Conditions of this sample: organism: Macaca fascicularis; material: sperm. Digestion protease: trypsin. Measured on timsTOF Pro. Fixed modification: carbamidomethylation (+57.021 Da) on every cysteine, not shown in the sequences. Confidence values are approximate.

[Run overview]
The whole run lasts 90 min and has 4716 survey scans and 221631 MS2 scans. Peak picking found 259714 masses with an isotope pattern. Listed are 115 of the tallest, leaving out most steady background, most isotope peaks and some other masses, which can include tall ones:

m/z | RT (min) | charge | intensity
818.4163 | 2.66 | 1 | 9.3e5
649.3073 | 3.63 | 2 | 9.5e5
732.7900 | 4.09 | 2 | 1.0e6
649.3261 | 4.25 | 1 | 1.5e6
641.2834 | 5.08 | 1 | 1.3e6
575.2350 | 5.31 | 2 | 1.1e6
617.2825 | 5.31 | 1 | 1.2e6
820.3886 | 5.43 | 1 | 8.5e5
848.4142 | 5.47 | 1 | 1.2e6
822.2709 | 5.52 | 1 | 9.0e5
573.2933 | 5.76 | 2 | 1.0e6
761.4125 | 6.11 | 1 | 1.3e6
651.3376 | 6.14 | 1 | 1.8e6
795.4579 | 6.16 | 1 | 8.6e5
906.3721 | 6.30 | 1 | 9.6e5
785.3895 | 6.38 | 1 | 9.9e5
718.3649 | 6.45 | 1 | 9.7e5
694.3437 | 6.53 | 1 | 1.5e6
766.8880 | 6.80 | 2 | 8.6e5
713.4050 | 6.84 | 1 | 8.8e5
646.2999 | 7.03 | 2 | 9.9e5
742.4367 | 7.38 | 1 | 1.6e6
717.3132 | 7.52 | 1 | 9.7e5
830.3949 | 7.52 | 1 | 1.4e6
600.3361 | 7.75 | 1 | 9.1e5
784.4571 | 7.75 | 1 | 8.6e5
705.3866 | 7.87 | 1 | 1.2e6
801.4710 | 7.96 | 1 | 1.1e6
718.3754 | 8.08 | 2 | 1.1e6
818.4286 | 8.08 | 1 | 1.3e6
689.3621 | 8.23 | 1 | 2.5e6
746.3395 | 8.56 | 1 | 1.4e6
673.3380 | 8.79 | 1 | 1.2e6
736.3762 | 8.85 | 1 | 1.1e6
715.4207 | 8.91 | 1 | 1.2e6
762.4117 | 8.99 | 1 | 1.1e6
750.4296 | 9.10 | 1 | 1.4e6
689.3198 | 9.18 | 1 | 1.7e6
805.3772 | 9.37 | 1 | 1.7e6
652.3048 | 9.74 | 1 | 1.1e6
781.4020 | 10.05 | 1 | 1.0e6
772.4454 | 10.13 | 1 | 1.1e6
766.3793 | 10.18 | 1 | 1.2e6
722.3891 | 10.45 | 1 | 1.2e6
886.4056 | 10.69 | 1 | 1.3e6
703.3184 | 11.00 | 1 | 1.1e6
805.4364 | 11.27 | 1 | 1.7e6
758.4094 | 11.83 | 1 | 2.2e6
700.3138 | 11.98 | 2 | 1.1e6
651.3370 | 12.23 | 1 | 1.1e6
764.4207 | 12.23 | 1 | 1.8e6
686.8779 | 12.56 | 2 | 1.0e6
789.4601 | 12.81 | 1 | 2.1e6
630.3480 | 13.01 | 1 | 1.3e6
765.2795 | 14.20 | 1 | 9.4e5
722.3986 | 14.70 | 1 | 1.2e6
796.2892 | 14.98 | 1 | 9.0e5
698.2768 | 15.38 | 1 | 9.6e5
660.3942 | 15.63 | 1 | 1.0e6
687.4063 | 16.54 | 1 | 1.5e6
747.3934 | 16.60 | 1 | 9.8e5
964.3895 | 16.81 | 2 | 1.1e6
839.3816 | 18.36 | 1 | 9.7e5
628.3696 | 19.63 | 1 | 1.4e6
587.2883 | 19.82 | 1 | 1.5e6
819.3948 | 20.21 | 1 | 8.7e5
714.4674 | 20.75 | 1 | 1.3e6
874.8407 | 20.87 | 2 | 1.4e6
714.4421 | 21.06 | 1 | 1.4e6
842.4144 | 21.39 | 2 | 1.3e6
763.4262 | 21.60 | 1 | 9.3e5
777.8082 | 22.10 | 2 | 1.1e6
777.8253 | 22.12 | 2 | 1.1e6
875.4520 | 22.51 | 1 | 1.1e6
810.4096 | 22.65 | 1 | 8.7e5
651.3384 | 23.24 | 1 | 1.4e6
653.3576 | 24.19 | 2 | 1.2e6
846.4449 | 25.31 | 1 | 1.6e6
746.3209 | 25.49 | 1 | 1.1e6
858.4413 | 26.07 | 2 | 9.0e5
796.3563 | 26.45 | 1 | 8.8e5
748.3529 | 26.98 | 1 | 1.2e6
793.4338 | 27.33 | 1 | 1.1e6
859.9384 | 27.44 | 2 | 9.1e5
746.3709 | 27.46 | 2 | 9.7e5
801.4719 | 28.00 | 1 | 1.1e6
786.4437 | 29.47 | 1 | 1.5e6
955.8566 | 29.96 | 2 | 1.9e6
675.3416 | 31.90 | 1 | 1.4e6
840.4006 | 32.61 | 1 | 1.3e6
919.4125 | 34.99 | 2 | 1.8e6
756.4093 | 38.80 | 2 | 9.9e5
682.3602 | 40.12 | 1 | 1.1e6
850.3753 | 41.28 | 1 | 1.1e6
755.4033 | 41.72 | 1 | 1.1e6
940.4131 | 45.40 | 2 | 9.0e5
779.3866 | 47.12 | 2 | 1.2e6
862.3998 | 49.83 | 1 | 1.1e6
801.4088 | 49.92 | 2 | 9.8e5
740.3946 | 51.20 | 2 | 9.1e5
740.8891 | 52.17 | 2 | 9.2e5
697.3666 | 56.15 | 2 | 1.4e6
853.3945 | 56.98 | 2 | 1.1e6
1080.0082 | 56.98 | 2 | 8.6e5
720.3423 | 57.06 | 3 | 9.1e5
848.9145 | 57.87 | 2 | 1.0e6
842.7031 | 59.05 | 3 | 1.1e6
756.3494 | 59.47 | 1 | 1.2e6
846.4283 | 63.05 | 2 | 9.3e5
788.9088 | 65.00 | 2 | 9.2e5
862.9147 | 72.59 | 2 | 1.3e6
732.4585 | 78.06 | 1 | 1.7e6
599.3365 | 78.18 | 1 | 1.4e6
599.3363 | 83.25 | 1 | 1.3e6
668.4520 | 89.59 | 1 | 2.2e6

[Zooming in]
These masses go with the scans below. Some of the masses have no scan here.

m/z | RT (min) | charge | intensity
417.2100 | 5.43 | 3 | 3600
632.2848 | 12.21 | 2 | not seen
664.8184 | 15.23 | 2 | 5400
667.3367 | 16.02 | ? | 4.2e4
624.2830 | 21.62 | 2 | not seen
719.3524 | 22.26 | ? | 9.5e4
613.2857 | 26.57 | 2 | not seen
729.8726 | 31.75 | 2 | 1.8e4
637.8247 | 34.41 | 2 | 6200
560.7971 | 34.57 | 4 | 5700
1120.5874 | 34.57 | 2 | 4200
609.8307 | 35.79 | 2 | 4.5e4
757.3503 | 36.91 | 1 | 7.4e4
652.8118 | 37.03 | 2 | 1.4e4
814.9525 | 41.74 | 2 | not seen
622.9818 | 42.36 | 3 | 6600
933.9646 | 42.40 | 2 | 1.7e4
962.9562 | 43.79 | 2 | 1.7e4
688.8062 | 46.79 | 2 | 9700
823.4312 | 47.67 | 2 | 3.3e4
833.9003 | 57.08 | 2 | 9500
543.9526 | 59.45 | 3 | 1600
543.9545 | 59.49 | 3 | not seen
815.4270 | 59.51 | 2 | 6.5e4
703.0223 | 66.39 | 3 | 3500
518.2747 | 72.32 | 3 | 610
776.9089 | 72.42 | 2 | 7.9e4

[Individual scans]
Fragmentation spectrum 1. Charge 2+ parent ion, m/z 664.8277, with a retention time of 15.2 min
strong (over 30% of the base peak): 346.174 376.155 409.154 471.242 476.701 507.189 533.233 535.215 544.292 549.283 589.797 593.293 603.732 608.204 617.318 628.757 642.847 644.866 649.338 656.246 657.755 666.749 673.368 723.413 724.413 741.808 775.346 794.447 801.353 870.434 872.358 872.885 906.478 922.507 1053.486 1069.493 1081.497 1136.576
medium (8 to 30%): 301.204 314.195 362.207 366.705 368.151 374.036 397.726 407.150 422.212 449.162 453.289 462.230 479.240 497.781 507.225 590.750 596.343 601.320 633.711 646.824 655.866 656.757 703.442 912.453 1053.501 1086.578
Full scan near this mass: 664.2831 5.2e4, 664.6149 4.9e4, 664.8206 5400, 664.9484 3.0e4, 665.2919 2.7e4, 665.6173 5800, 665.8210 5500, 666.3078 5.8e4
Proposed peptides: unassigned

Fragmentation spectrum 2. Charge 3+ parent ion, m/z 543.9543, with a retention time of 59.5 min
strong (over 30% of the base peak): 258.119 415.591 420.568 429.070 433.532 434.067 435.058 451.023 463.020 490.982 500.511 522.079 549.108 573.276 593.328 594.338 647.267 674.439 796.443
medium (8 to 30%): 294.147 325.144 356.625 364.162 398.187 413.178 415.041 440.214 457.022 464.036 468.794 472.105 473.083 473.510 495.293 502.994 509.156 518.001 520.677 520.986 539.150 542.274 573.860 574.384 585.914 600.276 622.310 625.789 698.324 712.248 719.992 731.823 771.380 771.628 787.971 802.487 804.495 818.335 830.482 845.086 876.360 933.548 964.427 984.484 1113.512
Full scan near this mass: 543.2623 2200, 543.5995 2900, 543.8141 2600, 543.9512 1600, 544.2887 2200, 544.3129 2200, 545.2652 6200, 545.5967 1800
Proposed peptides:
1. WAPSASPMQTLSIIK (fairly high)
Peak labels: b2 = 258.119, b6 = 600.276, y6 = 674.439, y8 = 933.548

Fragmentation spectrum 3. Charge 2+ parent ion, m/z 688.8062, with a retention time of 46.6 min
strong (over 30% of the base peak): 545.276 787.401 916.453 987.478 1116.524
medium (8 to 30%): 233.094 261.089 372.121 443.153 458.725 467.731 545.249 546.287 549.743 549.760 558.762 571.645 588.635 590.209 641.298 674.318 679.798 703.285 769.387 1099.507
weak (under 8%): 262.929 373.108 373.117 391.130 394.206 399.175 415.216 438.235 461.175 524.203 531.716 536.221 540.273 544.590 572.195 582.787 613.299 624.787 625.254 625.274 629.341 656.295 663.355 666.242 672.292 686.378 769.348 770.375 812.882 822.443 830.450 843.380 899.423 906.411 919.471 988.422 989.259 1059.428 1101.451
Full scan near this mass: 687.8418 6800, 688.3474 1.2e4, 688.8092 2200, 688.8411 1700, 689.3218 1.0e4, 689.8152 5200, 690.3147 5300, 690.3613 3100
Proposed peptides:
1. EMEAELENFHK (high)
Peak labels: a2 = 233.094, b2 = 261.089, b3-H2O = 372.121, y6^2 = 394.206, internal NFH = 399.175, b4-H2O = 443.153, y7^2 = 458.725, b4 = 461.175, y4 = 545.276, y9-H2O^2 = 549.760, y9^2 = 558.762, b5-H2O = 572.195, b5 = 590.209, y5 = 674.318, prec-H2O^2 = 679.798, b6 = 703.285, y6-H2O = 769.387, y6-NH3 = 770.375, y6 = 787.401, y7-NH3 = 899.423, y7 = 916.453, y8 = 987.478, y9-NH3 = 1099.507, y9 = 1116.524

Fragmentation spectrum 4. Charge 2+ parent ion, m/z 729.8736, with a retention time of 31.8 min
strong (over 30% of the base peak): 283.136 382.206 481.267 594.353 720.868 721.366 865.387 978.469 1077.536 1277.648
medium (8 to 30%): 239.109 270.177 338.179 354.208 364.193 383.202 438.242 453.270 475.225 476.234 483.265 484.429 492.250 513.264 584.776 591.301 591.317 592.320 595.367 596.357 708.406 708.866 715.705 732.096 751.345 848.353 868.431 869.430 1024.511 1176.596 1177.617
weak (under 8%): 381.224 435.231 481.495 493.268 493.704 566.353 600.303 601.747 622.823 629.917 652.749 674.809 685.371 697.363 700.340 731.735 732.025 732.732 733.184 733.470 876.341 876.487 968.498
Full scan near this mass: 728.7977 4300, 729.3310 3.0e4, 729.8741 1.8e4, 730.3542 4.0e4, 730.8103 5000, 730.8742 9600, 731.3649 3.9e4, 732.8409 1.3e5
Proposed peptides:
1. QAT[Dehydrated]VVLNCVGPYR (low)
Peak labels: b3 = 283.136, y2 = 338.179, a4 = 354.208, b4-H2O = 364.193, b4 = 382.206, y3 = 435.231, y4-NH3 = 475.225, b5 = 481.267, y4 = 492.250, y5 = 591.317, b6 = 594.353, prec-H2O^2 = 720.868, prec-H2O^2 isotope = 721.366, y6 = 751.345, y7-NH3 = 848.353, y7 = 865.387, b8 = 868.431, y8 = 978.469, b10 = 1024.511, y9 = 1077.536, y10 = 1176.596

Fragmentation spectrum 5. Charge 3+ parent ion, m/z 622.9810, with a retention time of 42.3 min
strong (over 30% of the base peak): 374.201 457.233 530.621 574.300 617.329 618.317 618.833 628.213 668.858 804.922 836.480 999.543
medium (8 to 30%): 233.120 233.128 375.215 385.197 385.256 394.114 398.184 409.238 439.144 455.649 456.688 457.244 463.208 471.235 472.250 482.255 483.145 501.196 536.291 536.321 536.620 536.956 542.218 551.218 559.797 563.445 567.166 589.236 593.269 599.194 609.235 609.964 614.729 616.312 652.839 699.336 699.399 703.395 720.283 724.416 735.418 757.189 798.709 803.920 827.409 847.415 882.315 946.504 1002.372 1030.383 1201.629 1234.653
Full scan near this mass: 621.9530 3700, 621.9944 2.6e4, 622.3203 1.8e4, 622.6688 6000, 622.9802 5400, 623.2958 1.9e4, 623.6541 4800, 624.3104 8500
Proposed peptides:
1. MEPYIPHYTSLKPYK (low)
Peak labels: y13^3 = 536.291, y9-H2O^2 = 559.797, y10^2 = 617.329, y13^2 = 803.920, y7 = 836.480, y8 = 999.543

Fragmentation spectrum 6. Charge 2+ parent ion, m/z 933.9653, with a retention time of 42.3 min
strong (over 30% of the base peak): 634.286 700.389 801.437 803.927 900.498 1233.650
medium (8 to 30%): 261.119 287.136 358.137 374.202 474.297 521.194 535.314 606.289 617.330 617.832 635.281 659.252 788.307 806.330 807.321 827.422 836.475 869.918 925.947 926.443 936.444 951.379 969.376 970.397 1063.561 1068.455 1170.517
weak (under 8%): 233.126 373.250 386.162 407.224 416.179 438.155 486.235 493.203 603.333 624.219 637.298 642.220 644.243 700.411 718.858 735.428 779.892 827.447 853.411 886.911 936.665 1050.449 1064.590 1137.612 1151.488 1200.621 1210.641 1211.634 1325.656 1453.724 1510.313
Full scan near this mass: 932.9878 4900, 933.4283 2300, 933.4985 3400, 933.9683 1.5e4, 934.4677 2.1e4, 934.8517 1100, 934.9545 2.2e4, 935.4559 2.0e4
Proposed peptides:
1. MEPYIPHYTSLKPYK (high)
Peak labels: b3 = 358.137, internal PYI = 374.202, y3 = 407.224, a4 = 493.203, b4 = 521.194, y4 = 535.314, a5 = 606.289, y10^2 = 617.330, y10^2 isotope = 617.832, b5 = 634.286, y6 = 735.428, y13^2 = 803.927, y7 = 836.475, y10 = 1233.650

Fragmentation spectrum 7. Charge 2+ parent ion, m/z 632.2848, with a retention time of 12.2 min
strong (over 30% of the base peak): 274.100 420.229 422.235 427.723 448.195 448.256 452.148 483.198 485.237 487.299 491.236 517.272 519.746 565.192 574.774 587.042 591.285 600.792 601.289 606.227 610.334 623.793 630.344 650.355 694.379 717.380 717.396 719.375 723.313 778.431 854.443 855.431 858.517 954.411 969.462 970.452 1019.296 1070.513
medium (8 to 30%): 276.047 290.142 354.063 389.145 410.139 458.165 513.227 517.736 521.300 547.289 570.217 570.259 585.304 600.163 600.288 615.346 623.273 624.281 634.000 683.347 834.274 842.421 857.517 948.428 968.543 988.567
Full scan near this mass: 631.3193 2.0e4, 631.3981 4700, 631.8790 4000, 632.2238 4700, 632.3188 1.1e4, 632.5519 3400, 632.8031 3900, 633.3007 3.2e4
Proposed peptides:
1. FM[Oxidation]DHSILNDR (high)
Peak labels: y2 = 290.142, b3 = 410.139, y7^2 = 427.723, b4-CH4SO = 483.198, y8^2 = 485.237, y4 = 517.272, prec-CH4SO^2 = 600.288, prec-CH4SO^2 isotope = 600.792, prec-H2O^2 = 623.273, y5 = 630.344, y6 = 717.396, y7 = 854.443, y8 = 969.462

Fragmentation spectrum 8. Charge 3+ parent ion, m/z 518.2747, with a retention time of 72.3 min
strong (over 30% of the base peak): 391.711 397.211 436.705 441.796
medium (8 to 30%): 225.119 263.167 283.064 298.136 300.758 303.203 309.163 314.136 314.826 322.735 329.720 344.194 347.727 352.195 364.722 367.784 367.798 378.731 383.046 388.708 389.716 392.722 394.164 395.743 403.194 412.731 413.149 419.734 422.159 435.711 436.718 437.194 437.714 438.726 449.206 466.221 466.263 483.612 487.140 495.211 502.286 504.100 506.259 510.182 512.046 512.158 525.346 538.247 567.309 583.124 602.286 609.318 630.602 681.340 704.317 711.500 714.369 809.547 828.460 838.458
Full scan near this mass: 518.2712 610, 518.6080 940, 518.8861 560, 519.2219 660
Proposed peptides:
1. ELSPEAVLFTYVGK (fairly high)
Peak labels: y3 = 303.203, y4 = 466.263, b5-H2O = 538.247, y5 = 567.309, y6 = 714.369

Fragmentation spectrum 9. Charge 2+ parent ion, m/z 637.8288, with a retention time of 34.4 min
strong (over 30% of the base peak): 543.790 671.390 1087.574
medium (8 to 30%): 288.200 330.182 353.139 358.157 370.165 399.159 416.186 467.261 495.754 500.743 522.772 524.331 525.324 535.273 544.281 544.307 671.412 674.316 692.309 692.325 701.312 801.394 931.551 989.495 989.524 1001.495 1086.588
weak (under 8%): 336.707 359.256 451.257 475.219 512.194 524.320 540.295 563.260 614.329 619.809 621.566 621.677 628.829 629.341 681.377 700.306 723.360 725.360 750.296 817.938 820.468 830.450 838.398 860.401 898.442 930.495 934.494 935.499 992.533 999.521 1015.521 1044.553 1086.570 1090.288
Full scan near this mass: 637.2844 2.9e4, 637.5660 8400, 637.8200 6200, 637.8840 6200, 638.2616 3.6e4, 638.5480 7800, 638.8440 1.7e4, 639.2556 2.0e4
Proposed peptides:
1. STPGNFFHVLR (high)
Peak labels: y2 = 288.200, internal PGNF = 416.186, y4 = 524.331, y9-NH3^2 = 535.273, y9^2 = 543.790, internal PGNFF = 563.260, prec-H2O^2 = 628.829, y5 = 671.390, y8 = 989.524, y9 = 1086.588

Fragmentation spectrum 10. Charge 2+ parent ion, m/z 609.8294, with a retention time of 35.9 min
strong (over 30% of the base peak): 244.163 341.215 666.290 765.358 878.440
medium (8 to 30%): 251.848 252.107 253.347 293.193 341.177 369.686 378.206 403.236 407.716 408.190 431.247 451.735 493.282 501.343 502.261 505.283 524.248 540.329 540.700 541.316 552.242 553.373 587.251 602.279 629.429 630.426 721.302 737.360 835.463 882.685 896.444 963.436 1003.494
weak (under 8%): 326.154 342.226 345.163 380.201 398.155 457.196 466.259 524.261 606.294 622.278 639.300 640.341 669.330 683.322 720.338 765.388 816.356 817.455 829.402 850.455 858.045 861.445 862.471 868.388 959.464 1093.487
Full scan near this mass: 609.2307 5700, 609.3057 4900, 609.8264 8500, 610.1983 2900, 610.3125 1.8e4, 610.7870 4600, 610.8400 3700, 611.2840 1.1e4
Proposed peptides:
1. Q[Ammonia-loss]VFGHNVIPPK (very low)
Peak labels: y2 = 244.163, internal HN = 252.107, y3 = 341.215, y8^2 = 431.247, b5 = 552.242, y5 = 553.373, b6 = 666.290, a7 = 737.360, b7 = 765.358, b8 = 878.440

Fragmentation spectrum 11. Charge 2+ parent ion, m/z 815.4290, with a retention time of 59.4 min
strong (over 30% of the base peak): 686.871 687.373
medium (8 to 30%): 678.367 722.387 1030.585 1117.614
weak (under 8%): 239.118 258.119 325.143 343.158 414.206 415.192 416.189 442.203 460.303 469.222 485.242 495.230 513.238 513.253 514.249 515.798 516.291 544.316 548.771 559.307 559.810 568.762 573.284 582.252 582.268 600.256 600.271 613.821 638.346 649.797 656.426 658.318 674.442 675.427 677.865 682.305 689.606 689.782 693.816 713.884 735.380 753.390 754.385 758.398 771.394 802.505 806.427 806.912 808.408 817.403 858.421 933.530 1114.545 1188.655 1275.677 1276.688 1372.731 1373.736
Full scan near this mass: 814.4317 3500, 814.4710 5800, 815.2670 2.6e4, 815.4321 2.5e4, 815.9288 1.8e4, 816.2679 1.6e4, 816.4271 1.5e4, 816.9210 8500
The same neutral mass as scan 2, at another charge and at about the same time. Recurring here: that scan's b2, b6, y6 and y8.
Proposed peptides:
1. WAPSASPMQTLSIIK (high)
Peak labels: b2 = 258.119, internal PSAS = 343.158, a4 = 414.206, b4 = 442.203, y4 = 460.303, a5 = 485.242, b5-H2O = 495.230, b5 = 513.238, y9^2 = 515.798, y10^2 = 559.307, y10^2 isotope = 559.810, b6-H2O = 582.268, b6 = 600.271, y12^2 = 638.346, y6-H2O = 656.426, internal PMQTLS = 658.318, y6 = 674.442, y13-H2O^2 = 677.865, y13-NH3^2 = 678.367, y13^2 = 686.871, y13^2 isotope = 687.373, y14-NH3^2 = 713.884, y14^2 = 722.387, y7 = 802.505, prec-H2O^2 = 806.427, prec-NH3^2 = 806.912, y8 = 933.530, y9 = 1030.585, y10 = 1117.614, y11 = 1188.655, y12 = 1275.677, y12 isotope = 1276.688, y13 = 1372.731, y13 isotope = 1373.736

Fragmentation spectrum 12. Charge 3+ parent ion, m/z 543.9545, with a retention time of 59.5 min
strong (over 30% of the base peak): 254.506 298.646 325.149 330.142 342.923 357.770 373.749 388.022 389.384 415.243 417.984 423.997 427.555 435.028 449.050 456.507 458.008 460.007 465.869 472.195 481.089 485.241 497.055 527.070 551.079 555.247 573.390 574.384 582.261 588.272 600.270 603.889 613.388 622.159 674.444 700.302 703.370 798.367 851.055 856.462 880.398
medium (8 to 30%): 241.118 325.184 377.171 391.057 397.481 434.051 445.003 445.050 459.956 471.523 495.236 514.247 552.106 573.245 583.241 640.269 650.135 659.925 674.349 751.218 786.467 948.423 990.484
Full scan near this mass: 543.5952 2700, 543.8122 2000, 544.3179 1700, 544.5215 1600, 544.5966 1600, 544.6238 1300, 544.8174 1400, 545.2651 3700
Proposed peptides:
1. WAPSASPMQTLSIIK (low)
Peak labels: b5-H2O = 495.236, y5 = 573.390, b6-H2O = 582.261, b6 = 600.270, y6 = 674.444

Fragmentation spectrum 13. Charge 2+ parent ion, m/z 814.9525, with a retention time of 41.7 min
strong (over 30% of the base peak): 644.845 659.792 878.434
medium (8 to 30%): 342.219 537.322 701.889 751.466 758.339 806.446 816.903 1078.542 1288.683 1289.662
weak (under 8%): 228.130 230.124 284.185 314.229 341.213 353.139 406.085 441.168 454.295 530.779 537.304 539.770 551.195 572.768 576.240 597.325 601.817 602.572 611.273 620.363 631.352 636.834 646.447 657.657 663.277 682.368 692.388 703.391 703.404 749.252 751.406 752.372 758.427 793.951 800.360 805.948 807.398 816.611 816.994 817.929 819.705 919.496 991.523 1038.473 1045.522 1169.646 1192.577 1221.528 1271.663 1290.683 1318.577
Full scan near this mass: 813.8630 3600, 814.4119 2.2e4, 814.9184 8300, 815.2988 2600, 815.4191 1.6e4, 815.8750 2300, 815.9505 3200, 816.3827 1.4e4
Proposed peptides:
1. GGIIPISLPEDHRPK (fairly high)
Peak labels: b3 = 228.130, b4 = 341.213, y9-H2O^2 = 530.779, y4 = 537.322, y9^2 = 539.770, b7-H2O = 620.363, y11^2 = 644.845, y12-H2O^2 = 692.388, b8 = 751.466, prec-H2O^2 = 805.948, prec-NH3^2 = 806.446, y7 = 878.434, y8 = 991.523, y9 = 1078.542, y11-NH3 = 1271.663, y11 = 1288.683

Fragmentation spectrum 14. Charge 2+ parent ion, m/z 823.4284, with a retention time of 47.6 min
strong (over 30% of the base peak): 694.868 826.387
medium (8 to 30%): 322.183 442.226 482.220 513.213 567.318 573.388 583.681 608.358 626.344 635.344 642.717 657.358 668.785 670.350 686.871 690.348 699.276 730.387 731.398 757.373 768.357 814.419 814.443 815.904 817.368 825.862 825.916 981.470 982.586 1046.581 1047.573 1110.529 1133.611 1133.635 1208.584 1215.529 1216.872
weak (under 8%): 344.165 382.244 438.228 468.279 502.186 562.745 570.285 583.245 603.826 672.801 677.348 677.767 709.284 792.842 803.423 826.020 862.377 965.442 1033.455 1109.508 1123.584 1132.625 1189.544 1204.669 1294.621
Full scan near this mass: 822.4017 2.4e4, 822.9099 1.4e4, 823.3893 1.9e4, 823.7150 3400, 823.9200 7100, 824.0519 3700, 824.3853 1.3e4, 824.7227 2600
Compared with scan 11, this peptide measures about 16.00 Da heavier. Shifted by that mass, divided by the ion's charge: that scan's y9 to 1046.581, y10 to 1133.635, y10^2 to 567.318, y11 to 1204.669, y13^2 to 694.868.
Proposed peptides:
1. WAPSASPM[Oxidation]QTLSIIK (fairly high)
Peak labels: y10^2 = 567.318, y5 = 573.388, y13^2 = 694.868, y14^2 = 730.387, prec-H2O^2 = 814.419, y9-CH4SO = 982.586, y9 = 1046.581, y10 = 1133.635, y11 = 1204.669

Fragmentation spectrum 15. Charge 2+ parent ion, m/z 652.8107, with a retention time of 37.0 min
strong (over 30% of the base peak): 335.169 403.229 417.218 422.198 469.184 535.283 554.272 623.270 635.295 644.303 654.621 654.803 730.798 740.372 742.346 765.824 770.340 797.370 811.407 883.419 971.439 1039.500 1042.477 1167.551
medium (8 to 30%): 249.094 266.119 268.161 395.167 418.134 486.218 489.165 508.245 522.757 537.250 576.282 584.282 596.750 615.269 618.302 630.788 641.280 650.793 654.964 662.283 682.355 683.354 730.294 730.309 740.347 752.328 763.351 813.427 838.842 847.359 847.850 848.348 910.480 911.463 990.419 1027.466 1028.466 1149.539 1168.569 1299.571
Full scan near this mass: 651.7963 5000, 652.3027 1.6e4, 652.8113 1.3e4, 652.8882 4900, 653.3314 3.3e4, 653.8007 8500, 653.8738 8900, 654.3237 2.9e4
Proposed peptides:
1. HQELDFISGMK (high)
Peak labels: b2-NH3 = 249.094, b2 = 266.119, y3 = 335.169, b3 = 395.167, y4 = 422.198, b4 = 508.245, y5 = 535.283, y10^2 = 584.282, b5 = 623.270, prec-NH3^2 = 644.303, y6 = 682.355, a6 = 742.346, b6-H2O = 752.328, b6 = 770.340, y7 = 797.370, b7 = 883.419, y8 = 910.480, b9 = 1027.466, b9 isotope = 1028.466, y9 = 1039.500, y10-H2O = 1149.539, y10 = 1167.551

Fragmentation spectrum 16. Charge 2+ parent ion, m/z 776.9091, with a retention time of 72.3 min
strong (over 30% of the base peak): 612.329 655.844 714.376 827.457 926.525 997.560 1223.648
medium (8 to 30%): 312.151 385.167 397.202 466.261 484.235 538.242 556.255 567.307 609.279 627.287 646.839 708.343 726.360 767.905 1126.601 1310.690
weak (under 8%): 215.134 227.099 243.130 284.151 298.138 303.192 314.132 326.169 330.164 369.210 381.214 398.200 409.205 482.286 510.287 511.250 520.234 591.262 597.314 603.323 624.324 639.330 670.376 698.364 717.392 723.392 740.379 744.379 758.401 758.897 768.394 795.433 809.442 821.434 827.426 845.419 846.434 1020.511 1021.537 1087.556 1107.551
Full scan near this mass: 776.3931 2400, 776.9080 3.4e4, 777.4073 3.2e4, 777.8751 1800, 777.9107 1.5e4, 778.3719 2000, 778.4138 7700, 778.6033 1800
Same neutral mass as scan 8, in a different charge state and at about the same time. The peaks in common include scan 8's y4, y5 and y6.
Proposed peptides:
1. ELSPEAVLFTYVGK (high)
Peak labels: a2 = 215.134, internal PE = 227.099, b2 = 243.130, internal PEA = 298.138, b3-H2O = 312.151, internal SPE = 314.132, b3 = 330.164, internal SPEA = 385.167, internal PEAV = 397.202, b4-H2O = 409.205, y4 = 466.261, internal PEAVL = 510.287, internal FTYV = 511.250, b5-H2O = 538.242, b5 = 556.255, y5 = 567.307, y11-H2O^2 = 603.323, b6-H2O = 609.279, y11^2 = 612.329, b6 = 627.287, y12-H2O^2 = 646.839, y12^2 = 655.844, a7 = 698.364, b7-H2O = 708.343, y6 = 714.376, b7 = 726.360, prec-H2O^2 = 767.905, prec-NH3^2 = 768.394, y7-H2O = 809.442, b8-H2O = 821.434, y7 = 827.457, y8 = 926.525, y9 = 997.560, b10 = 1087.556, y10 = 1126.601, y11 = 1223.648, y12 = 1310.690

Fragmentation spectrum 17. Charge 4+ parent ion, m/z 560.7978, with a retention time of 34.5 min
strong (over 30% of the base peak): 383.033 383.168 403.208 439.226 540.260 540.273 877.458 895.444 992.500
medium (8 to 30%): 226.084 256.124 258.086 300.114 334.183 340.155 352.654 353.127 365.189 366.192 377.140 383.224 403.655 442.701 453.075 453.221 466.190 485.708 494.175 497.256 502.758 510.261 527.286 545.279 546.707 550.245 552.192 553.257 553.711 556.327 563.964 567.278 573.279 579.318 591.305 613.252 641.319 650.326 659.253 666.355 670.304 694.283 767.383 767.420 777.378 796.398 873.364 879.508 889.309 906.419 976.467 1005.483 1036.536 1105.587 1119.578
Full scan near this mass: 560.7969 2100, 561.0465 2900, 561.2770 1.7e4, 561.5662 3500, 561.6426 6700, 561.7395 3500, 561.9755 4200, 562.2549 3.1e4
Proposed peptides:
1. IQEVLSTHQVLPQNIHPMR (fairly high)
Peak labels: internal HQV = 365.189, y3 = 403.208, internal LSTH = 439.226, b9-NH3^2 = 510.261, y4 = 540.273, y6 = 767.383, y15-NH3^2 = 877.458, y7 = 895.444, y8 = 992.500, b9 = 1036.536, y9 = 1105.587

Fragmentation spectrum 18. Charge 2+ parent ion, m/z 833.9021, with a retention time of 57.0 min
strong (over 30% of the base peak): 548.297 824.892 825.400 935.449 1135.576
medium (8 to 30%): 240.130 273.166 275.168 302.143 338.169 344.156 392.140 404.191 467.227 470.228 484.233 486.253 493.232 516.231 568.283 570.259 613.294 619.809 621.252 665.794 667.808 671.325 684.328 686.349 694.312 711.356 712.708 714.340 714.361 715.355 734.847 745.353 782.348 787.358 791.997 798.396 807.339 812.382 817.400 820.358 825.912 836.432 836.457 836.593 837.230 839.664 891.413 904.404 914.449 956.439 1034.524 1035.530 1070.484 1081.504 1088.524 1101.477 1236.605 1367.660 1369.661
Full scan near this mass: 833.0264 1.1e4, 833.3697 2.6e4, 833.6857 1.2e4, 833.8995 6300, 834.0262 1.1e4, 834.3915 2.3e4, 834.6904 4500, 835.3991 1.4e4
Proposed peptides:
1. EGLMTTVHSYTATQK (high)
Peak labels: y2 = 275.168, y5 = 548.297, y10^2 = 568.283, y12^2 = 684.328, y6 = 711.356, b7-H2O = 714.340, y7 = 798.396, prec-H2O^2 = 824.892, y8 = 935.449, b9 = 956.439, y9 = 1034.524, b10-H2O = 1101.477, y10 = 1135.576, y11 = 1236.605, y12 = 1367.660

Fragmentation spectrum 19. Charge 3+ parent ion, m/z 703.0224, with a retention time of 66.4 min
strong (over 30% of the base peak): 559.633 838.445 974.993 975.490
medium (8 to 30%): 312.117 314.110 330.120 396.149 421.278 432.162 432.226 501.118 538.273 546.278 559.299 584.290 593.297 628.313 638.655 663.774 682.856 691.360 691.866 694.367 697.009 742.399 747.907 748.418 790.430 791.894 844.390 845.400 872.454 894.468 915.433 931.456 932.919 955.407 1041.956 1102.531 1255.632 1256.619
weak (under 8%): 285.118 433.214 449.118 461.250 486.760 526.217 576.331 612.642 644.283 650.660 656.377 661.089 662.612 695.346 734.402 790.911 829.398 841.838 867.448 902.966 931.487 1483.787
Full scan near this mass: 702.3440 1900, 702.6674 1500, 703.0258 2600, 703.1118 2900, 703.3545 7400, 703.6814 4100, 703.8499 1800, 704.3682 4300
Proposed peptides:
1. GTSGEPPLLPWKPWEHIY (fairly high)
Peak labels: b4-H2O = 285.118, internal PPLL = 421.278, b5 = 432.162, y3 = 432.226, y7^2 = 486.760, y9^2 = 628.313, prec-H2O^3 = 697.009, y13^2 = 838.445, y6 = 844.390, y6 isotope = 845.400, y14-NH3^2 = 894.468, y14^2 = 902.966, y15^2 = 931.487, y16^2 = 974.993, y16^2 isotope = 975.490, y9 = 1255.632

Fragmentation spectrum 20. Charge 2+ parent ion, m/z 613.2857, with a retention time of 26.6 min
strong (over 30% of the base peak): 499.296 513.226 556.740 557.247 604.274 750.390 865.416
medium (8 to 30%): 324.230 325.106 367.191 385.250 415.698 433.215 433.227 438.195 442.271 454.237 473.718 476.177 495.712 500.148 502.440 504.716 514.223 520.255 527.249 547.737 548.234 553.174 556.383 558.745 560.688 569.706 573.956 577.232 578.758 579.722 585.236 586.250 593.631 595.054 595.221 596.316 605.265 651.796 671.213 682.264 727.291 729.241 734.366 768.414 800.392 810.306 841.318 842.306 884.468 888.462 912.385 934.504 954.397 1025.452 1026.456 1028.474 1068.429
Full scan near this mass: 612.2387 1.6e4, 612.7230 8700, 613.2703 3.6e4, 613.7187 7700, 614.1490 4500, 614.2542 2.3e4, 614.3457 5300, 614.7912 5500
Proposed peptides:
1. LSCDHNGGLPR (high)
Peak labels: y7-NH3^2 = 367.191, y3 = 385.250, y8^2 = 433.215, y4 = 442.271, b4 = 476.177, y5 = 499.296, internal SCDH = 500.148, y9-NH3^2 = 504.716, y9^2 = 513.226, y10-H2O^2 = 547.737, y10-NH3^2 = 548.234, y10^2 = 556.740, b5-H2O = 595.221, y6-NH3 = 596.316, prec-H2O^2 = 604.274, y7 = 750.390, b8 = 841.318, y8 = 865.416, b9 = 954.397, y9 = 1025.452

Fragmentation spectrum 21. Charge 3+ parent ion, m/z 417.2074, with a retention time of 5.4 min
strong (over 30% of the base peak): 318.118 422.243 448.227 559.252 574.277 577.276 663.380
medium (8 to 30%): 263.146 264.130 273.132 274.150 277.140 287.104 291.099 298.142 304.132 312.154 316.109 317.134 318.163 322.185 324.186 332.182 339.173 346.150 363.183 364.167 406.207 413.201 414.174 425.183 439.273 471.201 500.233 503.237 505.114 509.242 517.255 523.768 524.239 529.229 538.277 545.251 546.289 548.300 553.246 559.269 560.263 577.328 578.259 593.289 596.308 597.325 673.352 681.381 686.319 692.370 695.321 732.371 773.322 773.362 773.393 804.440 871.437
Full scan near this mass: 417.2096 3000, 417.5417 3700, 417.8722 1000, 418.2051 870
Proposed peptides:
1. S[Dehydrated]HRPNVELCR (very low)
Peak labels: y2-H2O = 317.134, y2-NH3 = 318.118, b3 = 363.183, y3 = 448.227, y4-H2O = 559.252, b5 = 574.277, y4 = 577.276, b6 = 673.352, y6-NH3 = 773.362

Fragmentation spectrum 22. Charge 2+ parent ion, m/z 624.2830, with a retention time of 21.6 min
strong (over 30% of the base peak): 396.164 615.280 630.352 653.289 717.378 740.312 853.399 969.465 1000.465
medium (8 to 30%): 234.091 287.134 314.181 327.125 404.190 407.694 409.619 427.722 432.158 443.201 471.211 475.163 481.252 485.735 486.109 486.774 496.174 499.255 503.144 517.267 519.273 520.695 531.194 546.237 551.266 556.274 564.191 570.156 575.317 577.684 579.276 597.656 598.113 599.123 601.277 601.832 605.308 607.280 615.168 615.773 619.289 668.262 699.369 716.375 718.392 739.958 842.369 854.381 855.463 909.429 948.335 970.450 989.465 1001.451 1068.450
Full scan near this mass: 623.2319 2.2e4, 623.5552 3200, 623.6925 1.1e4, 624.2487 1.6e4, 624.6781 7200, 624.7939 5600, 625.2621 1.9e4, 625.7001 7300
Relative to scan 7, the neutral mass is about 16.00 Da lighter. Shared peaks include scan 7's y4, y5, y7^2 and y8.
Proposed peptides:
1. FMDHSILNDR (fairly high)
Peak labels: y3 = 404.190, y7^2 = 427.722, b8-NH3^2 = 471.211, y4-H2O = 499.255, y4 = 517.267, b4 = 531.194, prec-H2O^2 = 615.280, prec-NH3^2 = 615.773, y5 = 630.352, y6-H2O = 699.369, y6 = 717.378, y8 = 969.465

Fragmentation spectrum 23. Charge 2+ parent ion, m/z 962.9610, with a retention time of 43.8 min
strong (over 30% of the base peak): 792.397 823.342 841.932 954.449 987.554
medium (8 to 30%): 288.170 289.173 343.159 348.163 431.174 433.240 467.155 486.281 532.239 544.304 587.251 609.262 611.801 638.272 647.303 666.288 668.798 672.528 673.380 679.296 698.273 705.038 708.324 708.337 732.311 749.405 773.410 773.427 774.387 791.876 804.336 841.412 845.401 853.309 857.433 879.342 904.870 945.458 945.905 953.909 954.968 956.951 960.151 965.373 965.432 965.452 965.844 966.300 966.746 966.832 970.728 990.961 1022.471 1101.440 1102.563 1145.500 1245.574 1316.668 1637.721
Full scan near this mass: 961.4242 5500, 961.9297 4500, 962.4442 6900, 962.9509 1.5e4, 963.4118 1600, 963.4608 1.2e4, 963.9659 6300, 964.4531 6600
Proposed peptides:
1. NEVHEVDDTIQTLQQR (medium)
Peak labels: b3 = 343.159, internal VDDT = 431.174, b5 = 609.262, b6 = 708.337, y6 = 773.427, b7 = 823.342, y14^2 = 841.412, prec-NH3^2 = 954.449, y8 = 987.554, y11 = 1316.668

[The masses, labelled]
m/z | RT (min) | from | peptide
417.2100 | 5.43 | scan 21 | S[Dehydrated]HRPNVELCR (only a guess)
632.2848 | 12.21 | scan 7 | FM[Oxidation]DHSILNDR
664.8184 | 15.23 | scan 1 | unassigned
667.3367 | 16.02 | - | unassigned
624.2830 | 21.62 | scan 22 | FMDHSILNDR
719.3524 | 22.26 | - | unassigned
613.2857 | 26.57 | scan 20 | LSCDHNGGLPR
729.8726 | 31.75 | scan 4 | QAT[Dehydrated]VVLNCVGPYR (uncertain)
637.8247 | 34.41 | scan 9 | STPGNFFHVLR
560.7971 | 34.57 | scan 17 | IQEVLSTHQVLPQNIHPMR
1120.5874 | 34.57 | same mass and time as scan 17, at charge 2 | IQEVLSTHQVLPQNIHPMR
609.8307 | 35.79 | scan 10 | Q[Ammonia-loss]VFGHNVIPPK (only a guess)
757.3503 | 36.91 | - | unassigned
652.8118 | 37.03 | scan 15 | HQELDFISGMK
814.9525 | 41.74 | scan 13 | GGIIPISLPEDHRPK
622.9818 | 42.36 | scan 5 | MEPYIPHYTSLKPYK (only a guess)
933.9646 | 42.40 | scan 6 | MEPYIPHYTSLKPYK
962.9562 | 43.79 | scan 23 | NEVHEVDDTIQTLQQR (uncertain)
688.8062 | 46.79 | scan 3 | EMEAELENFHK
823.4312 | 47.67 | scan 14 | WAPSASPM[Oxidation]QTLSIIK
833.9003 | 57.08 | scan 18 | EGLMTTVHSYTATQK
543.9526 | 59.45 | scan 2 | WAPSASPMQTLSIIK
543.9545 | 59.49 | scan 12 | WAPSASPMQTLSIIK (uncertain)
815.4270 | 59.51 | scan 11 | WAPSASPMQTLSIIK
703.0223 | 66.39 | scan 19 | GTSGEPPLLPWKPWEHIY
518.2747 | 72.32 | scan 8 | ELSPEAVLFTYVGK
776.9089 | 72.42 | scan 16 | ELSPEAVLFTYVGK